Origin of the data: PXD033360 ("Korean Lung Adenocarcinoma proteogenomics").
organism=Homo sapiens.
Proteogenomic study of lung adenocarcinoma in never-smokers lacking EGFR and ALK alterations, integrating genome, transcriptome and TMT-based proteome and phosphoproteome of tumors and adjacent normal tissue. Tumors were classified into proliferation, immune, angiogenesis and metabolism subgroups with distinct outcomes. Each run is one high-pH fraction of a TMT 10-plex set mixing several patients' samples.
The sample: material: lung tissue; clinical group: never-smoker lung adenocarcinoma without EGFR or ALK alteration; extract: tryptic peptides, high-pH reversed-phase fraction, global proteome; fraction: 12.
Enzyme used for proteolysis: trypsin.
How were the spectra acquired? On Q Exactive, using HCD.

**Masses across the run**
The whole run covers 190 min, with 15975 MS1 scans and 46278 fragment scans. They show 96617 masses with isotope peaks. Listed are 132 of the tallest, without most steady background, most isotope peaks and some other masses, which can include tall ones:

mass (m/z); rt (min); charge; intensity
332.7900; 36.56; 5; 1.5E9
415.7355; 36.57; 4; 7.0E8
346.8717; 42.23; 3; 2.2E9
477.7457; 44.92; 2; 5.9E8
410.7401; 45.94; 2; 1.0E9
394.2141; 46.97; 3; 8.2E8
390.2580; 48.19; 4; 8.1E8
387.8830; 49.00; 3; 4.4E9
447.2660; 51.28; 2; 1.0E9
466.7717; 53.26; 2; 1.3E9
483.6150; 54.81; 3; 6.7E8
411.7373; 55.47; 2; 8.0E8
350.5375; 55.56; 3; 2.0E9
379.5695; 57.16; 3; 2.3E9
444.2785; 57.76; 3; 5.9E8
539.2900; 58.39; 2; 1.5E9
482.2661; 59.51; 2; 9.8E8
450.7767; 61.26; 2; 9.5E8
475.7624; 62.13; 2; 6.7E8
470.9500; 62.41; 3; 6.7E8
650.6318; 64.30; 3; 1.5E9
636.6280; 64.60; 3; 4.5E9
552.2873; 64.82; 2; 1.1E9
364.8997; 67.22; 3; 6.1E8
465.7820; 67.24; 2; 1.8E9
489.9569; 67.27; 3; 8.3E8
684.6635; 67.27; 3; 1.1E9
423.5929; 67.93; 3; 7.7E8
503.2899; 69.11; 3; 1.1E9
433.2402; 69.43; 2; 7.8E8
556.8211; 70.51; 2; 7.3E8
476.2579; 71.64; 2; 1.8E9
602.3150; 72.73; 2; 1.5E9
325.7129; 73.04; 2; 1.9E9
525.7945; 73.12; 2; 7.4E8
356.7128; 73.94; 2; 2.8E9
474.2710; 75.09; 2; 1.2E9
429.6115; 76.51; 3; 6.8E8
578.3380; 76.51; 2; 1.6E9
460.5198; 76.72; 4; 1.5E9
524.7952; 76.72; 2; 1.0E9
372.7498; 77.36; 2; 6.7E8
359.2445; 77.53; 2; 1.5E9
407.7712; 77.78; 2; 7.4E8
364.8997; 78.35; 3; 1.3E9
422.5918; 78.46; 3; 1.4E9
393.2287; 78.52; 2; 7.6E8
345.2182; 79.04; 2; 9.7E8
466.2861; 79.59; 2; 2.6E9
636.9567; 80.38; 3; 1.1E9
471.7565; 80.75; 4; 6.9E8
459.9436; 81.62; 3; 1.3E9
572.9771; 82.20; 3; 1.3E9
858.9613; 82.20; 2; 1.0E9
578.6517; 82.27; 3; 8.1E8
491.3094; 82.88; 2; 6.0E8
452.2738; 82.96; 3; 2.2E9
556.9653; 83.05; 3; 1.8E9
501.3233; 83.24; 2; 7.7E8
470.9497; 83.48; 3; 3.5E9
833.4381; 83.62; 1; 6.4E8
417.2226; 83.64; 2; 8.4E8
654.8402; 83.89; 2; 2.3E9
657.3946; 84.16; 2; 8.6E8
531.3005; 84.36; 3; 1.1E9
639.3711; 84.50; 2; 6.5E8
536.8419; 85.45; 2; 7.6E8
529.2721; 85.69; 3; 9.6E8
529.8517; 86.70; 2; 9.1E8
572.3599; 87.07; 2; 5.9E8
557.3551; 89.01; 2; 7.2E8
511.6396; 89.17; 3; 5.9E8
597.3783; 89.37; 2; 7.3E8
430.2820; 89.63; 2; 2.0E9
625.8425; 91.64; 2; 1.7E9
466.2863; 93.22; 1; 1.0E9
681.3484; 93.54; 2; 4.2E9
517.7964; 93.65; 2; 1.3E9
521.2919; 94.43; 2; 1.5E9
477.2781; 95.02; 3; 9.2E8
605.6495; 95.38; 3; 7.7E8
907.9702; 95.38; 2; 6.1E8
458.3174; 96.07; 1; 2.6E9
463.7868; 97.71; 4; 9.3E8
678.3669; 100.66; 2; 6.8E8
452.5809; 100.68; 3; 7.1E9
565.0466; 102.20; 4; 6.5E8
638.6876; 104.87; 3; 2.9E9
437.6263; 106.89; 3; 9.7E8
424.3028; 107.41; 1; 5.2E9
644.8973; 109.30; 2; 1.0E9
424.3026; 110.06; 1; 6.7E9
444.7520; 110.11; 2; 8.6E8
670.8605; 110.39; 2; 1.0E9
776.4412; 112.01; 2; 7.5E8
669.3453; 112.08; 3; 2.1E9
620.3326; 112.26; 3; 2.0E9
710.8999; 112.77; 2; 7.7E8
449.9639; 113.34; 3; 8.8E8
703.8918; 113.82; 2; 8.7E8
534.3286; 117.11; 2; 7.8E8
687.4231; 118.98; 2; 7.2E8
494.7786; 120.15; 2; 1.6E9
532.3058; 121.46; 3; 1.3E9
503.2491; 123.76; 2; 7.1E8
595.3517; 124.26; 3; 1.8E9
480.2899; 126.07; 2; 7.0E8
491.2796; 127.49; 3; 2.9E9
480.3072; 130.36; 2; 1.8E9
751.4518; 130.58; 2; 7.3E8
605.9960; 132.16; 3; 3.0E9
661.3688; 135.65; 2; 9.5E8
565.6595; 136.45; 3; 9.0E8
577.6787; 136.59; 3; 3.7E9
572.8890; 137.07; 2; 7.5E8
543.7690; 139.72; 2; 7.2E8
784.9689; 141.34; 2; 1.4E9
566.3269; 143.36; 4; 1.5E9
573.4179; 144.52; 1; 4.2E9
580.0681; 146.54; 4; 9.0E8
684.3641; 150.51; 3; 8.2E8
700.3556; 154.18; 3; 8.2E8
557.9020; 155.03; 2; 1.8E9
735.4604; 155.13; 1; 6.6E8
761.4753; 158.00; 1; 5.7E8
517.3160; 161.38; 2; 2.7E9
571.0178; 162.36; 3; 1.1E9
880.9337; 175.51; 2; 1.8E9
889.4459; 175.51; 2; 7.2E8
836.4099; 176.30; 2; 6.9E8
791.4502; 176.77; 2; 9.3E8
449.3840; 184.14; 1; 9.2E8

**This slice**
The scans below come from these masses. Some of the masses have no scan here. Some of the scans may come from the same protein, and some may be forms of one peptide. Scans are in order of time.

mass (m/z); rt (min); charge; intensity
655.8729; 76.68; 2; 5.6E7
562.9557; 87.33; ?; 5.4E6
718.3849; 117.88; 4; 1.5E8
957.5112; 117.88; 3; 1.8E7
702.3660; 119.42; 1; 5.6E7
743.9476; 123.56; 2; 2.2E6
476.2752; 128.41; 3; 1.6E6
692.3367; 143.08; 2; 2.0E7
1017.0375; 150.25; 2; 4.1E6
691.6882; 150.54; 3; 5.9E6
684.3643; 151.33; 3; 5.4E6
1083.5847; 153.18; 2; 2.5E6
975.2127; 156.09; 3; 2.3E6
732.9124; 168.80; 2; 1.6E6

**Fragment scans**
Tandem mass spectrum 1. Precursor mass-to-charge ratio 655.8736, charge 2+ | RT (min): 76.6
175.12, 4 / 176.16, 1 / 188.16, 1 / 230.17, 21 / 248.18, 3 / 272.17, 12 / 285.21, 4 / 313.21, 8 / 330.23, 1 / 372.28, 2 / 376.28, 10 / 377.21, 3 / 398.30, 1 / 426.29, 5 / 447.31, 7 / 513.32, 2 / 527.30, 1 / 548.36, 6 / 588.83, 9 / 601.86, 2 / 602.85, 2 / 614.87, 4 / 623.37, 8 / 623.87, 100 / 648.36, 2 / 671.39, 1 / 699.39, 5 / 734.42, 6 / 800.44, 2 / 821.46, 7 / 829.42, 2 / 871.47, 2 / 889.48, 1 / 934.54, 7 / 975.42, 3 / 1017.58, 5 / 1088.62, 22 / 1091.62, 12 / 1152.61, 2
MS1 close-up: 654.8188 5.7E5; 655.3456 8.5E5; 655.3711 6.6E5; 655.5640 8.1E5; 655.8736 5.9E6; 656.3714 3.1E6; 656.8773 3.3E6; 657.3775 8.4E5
Labelled peaks:
  623.87 precursor-CH4SO²⁺
  230.17 whole tag
  376.28 y1
  821.46 y6
  934.54 y7
  447.31 y2
  548.36 y3
  734.42 y5
  699.39 b5-CH4SO
  426.29 b2-CH4SO
  377.21 b1
  800.44 b6-CH4SO
  871.47 b7-CH4SO
  513.32 b3-CH4SO
First choice: (tmt)-M(ox)LSGETAK(tmt) (90%)

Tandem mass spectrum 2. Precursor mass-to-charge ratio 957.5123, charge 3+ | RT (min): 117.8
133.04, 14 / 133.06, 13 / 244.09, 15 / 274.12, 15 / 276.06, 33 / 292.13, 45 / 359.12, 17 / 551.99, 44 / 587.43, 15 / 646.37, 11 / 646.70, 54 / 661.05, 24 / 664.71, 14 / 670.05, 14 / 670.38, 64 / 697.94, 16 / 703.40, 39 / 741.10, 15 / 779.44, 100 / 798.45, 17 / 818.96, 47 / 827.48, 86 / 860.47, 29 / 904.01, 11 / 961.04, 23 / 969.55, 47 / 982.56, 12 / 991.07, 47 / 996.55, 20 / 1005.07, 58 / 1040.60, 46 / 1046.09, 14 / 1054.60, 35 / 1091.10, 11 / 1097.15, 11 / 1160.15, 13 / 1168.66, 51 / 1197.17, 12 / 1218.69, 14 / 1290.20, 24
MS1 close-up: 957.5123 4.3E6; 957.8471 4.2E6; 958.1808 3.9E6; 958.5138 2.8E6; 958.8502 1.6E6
Labelled peaks:
  827.48 b11²⁺
  1005.07 b15²⁺
  1168.66 b18²⁺
  969.55 b14²⁺
  818.96 b11-NH3²⁺
  292.13 y2
  1054.60 b16²⁺
  276.06 DC(cam) internal
  1290.20 b21²⁺
  961.04 b14-NH3²⁺
  996.55 b15-NH3²⁺
  359.12 DGAD internal
  697.94 b8²⁺
  274.12 y2-H2O
  244.09 DGA internal
  587.43 b1
  1046.09 b16-NH3²⁺
  133.04 immonium C(cam)
  1160.15 b18-NH3²⁺
  1197.17 b19²⁺
  904.01 b13-NH3²⁺
First choice: (tmt)-K(tmt)PRPTRAEGSDVANAVLDGADC(cam)I (90%)

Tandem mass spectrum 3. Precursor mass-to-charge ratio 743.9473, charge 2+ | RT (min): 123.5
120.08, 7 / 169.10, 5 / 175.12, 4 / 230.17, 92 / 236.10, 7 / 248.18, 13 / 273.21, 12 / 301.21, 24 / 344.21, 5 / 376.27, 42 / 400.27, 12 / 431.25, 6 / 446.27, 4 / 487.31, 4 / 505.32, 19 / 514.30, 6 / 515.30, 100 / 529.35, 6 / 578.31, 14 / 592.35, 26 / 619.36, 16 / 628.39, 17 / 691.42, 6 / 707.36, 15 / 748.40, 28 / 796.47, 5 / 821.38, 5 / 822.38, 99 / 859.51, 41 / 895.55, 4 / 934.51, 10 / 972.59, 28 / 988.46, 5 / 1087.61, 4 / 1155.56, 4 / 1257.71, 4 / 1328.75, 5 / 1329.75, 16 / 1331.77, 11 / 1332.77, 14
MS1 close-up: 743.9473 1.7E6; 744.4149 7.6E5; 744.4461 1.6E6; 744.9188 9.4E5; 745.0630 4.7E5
Labelled peaks:
  515.30 b3
  230.17 whole tag
  376.27 y1
  859.51 y6
  972.59 y7
  592.35 y3
  301.21 b1
  505.32 y2
  628.39 b4
  400.27 b2
  273.21 a1
  691.42 y4
  796.47 b6
  169.10 PA internal
  895.55 b7
  1087.61 y8
  487.31 a3
First choice: (tmt)-AVDLPAVSEK(tmt) (99%)

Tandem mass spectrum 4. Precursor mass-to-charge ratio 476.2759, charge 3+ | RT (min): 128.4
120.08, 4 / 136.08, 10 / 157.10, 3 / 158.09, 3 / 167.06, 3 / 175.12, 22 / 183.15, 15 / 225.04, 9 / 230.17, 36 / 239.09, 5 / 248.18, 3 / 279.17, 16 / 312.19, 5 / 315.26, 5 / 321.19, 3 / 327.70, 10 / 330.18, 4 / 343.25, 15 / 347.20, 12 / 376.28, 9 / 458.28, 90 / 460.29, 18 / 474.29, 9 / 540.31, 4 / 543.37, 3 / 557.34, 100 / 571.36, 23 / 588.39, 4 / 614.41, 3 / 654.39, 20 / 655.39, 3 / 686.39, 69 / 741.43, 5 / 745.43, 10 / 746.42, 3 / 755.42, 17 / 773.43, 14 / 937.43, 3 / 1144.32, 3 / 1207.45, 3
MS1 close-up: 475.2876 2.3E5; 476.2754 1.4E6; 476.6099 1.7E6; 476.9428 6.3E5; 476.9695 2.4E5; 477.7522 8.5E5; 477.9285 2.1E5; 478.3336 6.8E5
Labelled peaks:
  557.34 y5
  458.28 b2
  686.39 b4
  230.17 whole tag
  571.36 b3
  175.12 y1
  654.39 y6
  460.29 y4
  755.42 b5-H2O
  279.17 y5²⁺
  343.25 b1
  773.43 b5
  347.20 y3
  745.43 a5
  327.70 y6²⁺
  741.43 y7
  315.26 a1
  312.19 PIT internal
  540.31 y5-NH3
  330.18 y3-NH3
  543.37 a3
  158.09 y1-NH3
First choice: (tmt)-LDIDSPPITAR (99%)

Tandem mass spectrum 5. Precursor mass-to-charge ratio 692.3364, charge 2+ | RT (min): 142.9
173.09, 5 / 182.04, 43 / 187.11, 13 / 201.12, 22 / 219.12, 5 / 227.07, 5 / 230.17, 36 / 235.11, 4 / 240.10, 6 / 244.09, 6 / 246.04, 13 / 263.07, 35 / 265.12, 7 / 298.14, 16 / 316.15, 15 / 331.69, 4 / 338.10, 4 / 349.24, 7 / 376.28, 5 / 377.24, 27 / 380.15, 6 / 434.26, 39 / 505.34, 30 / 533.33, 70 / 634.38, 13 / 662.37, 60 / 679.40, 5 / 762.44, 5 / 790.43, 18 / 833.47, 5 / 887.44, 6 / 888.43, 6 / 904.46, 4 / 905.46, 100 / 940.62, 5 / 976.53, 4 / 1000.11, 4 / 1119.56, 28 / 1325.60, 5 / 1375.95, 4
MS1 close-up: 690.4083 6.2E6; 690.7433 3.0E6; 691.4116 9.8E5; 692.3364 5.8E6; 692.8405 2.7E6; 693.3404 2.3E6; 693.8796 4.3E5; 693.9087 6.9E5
Labelled peaks:
  905.46 b6
  533.33 b3
  662.37 b4
  434.26 b2
  230.17 whole tag
  263.07 DM(ox) internal
  505.34 a3
  1119.56 b8
  377.24 b1
  201.12 y2-CH4SO
  790.43 b5
  316.15 y3-CH4SO
  634.38 a4
  349.24 a1
  265.12 y2
  244.09 QD internal
  888.43 b6-NH3
  887.44 b6-H2O
  380.15 y3
  762.44 a5
First choice: (tmt)-FGVEQDVDM(ox)V (99%)

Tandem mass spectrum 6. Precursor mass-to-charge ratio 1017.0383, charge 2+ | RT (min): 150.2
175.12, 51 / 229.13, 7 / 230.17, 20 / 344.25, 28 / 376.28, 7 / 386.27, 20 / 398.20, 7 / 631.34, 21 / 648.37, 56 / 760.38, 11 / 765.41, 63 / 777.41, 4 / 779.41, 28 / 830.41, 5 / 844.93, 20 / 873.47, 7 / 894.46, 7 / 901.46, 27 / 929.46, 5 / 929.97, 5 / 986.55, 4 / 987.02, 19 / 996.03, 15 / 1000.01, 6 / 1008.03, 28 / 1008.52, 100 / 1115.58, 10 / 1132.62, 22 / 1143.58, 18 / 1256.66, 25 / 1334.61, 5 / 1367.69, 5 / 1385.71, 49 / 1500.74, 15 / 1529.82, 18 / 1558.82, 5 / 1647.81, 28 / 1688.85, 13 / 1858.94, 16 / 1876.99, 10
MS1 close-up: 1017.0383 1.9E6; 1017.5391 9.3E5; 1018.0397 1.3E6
Labelled peaks:
  1008.52 precursor-NH3²⁺
  648.37 b3
  175.12 y1
  1385.71 y13
  1008.03 precursor-H2O²⁺
  779.41 b12²⁺
  1647.81 y15
  901.46 y9
  1256.66 y12
  1132.62 b7
  631.34 b3-NH3
  386.27 b1
  844.93 b13²⁺
  230.17 whole tag
  1143.58 y11
  1858.94 b15
  1500.74 y14
  1688.85 b13
  760.38 b4-NH3
  1115.58 b7-NH3
  894.46 b14²⁺
  873.47 b5-NH3
  229.13 y2-NH3
  830.41 y8
  929.97 b15²⁺
  1367.69 y13-H2O
  777.41 b4
  986.55 b6-NH3
First choice: (tmt)-RFDEILEASD(-h2o)GIMVAR (60%) or (tmt)-RFDEILEAS(-h2o)DGIMVAR (25%)

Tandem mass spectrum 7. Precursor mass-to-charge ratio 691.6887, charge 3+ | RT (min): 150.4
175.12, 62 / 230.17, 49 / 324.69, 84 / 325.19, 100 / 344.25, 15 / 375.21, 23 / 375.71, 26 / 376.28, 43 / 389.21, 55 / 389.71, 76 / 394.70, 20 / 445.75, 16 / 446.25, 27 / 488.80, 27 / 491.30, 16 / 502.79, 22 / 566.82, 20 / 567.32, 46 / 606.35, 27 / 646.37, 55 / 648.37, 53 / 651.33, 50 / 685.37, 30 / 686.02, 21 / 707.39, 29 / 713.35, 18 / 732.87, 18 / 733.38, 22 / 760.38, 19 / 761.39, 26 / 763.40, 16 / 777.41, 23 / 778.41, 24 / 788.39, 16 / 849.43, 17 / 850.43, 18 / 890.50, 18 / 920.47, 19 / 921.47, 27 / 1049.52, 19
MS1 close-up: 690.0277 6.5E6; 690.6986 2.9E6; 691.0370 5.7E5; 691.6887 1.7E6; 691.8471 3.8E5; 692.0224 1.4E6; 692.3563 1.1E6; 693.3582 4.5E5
Labelled peaks:
  324.69 b3²⁺
  175.12 y1
  646.37 y6
  389.21 b4²⁺
  648.37 b3
  230.17 whole tag
  777.41 b4
  686.02 precursor-NH3³⁺
  566.82 b7²⁺
  760.38 b4-NH3
  890.50 b5
  713.35 y13²⁺
  445.75 b5²⁺
First choice: (tmt)-RFDEILEASDGIMVAR plus a sodium ion in place of a proton (+21.982 Da), site not determined (40%) or none of these (60%)

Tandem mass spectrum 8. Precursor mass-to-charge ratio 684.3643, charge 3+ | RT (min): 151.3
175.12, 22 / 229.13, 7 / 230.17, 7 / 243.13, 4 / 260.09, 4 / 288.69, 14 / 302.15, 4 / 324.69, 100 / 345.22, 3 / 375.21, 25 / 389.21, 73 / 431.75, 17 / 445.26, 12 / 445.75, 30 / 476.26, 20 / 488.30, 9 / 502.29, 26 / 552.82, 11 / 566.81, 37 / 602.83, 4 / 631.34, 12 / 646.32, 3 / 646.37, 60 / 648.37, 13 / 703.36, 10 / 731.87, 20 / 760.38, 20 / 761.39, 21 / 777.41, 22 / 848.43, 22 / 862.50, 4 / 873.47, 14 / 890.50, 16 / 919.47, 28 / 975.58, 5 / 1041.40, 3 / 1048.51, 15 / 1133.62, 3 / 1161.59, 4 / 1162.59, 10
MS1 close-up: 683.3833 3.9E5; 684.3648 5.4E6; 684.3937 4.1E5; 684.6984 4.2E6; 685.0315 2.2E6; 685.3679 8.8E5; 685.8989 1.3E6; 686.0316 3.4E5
Labelled peaks:
  324.69 b3²⁺
  389.21 b4²⁺
  646.37 y6
  566.81 b7²⁺
  445.75 b5²⁺
  919.47 y9
  502.29 b6²⁺
  777.41 b4
  848.43 y8
  175.12 y1
  761.39 y7
  476.26 y4
  731.87 b11²⁺
  760.38 b4-NH3
  890.50 b5
  1048.51 y10
  873.47 b5-NH3
  648.37 b3
  631.34 b3-NH3
  703.36 b10²⁺
  229.13 y2-NH3
  230.17 whole tag
  862.50 a5
  260.09 SDG internal
  302.15 GIM internal
  1161.59 y11
  243.13 EI internal
  345.22 y3
First choice: (tmt)-RFDEILEASDGIMVAR (99%)

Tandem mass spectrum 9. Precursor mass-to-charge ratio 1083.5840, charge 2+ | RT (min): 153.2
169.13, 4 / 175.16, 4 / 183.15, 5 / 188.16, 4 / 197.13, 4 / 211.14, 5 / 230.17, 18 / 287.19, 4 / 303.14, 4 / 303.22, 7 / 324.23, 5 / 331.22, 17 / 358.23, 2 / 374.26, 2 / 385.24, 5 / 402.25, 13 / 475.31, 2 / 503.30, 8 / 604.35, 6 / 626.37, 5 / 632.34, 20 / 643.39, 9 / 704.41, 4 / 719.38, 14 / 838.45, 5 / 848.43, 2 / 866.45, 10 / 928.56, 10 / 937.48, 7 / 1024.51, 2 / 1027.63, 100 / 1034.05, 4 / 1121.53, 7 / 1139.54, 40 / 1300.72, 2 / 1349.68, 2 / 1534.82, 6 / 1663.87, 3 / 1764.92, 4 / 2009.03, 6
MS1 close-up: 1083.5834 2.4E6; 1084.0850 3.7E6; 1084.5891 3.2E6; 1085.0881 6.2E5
Labelled peaks:
  1027.63 y9
  1139.54 b9
  632.34 b4
  230.17 whole tag
  331.22 b1
  719.38 b5
  402.25 b2
  866.45 b6
  643.39 PILYR internal
  503.30 b3
  937.48 b7
  303.22 a1
  1121.53 b9-H2O
  1534.82 y14
  604.35 a4
  324.23 PIL internal
  211.14 PI internal
  385.24 y4
  838.45 a6
  183.15 PI-CO internal
  1764.92 y16
  197.13 PV internal
  169.13 PV-CO internal
  704.41 y6
  1663.87 y15
  374.26 a2
  1349.68 b11
  1300.72 y12
  1024.51 b8
  848.43 b6-H2O
  475.31 a3
First choice: (tmt)-TATESFASDPILYRPVAV (99%)

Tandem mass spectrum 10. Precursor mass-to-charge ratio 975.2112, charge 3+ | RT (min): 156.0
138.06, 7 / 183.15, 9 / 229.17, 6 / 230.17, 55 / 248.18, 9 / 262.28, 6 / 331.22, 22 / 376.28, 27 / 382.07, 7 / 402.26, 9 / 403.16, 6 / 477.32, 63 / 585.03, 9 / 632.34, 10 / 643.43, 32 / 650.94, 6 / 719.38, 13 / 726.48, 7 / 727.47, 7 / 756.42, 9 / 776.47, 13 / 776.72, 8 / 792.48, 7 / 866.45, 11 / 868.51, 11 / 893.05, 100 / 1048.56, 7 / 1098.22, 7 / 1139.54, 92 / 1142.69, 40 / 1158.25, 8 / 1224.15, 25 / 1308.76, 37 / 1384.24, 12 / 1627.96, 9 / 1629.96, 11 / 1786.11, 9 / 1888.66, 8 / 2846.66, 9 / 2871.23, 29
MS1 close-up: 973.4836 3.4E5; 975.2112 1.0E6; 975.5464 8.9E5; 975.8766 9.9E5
Against scan 9, this peptide measures about 757.46 Da heavier. Recurring here: scan 9's b1, b2, b4, b5, b6 and b9. Moved by the same mass: scan 9's y4 to 1142.69 (y9 here).
Labelled peaks:
  893.05 y14²⁺
  1139.54 b9
  477.32 y2
  230.17 whole tag
  1142.69 y9
  376.28 y1
  1224.15 b21²⁺
  331.22 b1
  719.38 b5
  776.47 y5
  866.45 b6
  632.34 b4
  402.26 b2
First choice: (tmt)-TATESFASDPILYRPVAVALDTK(tmt) (90%)

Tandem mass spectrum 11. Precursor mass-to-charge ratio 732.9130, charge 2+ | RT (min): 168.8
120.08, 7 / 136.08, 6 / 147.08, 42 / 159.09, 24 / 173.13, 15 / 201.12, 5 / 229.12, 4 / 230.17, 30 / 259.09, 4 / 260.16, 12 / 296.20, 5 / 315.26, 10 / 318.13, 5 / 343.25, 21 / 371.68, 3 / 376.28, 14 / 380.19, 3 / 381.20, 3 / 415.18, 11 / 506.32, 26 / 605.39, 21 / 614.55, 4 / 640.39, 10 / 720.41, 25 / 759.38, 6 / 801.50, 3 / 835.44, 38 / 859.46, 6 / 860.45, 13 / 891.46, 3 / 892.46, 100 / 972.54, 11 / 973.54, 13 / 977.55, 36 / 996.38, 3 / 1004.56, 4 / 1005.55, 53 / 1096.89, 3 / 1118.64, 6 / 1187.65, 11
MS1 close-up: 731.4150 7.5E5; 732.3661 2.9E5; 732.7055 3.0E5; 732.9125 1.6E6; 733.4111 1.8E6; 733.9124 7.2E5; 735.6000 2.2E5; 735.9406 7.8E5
Labelled peaks:
  892.46 b6
  1005.55 b7
  147.08 y1
  835.44 b5
  977.55 a7
  230.17 whole tag
  506.32 b2
  720.41 b4
  605.39 b3
  343.25 b1
  173.13 IS-CO internal
  260.16 y2
  1187.65 b9-H2O
  315.26 a1
  136.08 immonium Y
  1118.64 b8
  201.12 IS internal
First choice: (tmt)-IYVDDGLISLQ (99%)

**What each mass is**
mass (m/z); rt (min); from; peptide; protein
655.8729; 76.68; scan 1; (tmt)-M(ox)LSGETAK(tmt); PKM (or a close relative)
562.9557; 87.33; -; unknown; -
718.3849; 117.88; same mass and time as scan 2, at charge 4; (tmt)-K(tmt)PRPTRAEGSDVANAVLDGADC(cam)I; PKM
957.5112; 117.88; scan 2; (tmt)-K(tmt)PRPTRAEGSDVANAVLDGADC(cam)I; PKM
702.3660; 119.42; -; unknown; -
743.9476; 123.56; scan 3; (tmt)-AVDLPAVSEK(tmt); PKM
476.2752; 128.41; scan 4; (tmt)-LDIDSPPITAR; PKM
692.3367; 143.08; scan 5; (tmt)-FGVEQDVDM(ox)V; PKM
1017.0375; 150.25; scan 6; (tmt)-RFDEILEASD(-h2o)GIMVAR (site uncertain); PKM
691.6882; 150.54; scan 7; (tmt)-RFDEILEASDGIMVAR and a sodium ion in place of a proton (+21.982 Da), position not fixed by the fragments (only a guess); PKM, if the peptide is right
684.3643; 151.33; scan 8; (tmt)-RFDEILEASDGIMVAR; PKM
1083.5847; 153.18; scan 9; (tmt)-TATESFASDPILYRPVAV; PKM
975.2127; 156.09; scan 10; (tmt)-TATESFASDPILYRPVAVALDTK(tmt); PKM
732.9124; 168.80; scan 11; (tmt)-IYVDDGLISLQ; PKM

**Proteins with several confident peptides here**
- Scans 1, 2, 3, 4, 5, 6, 8, 9, 10 and 11: 9 peptides of Pyruvate kinase PKM (PKM, P14618). These scans cover residues 33-43, 93-115, 174-184, 215-224, 231-240, 279-294 and 337-367 of its 531 residues. 1 of the peptides could also come from a close relative. Scan 7 may belong here too.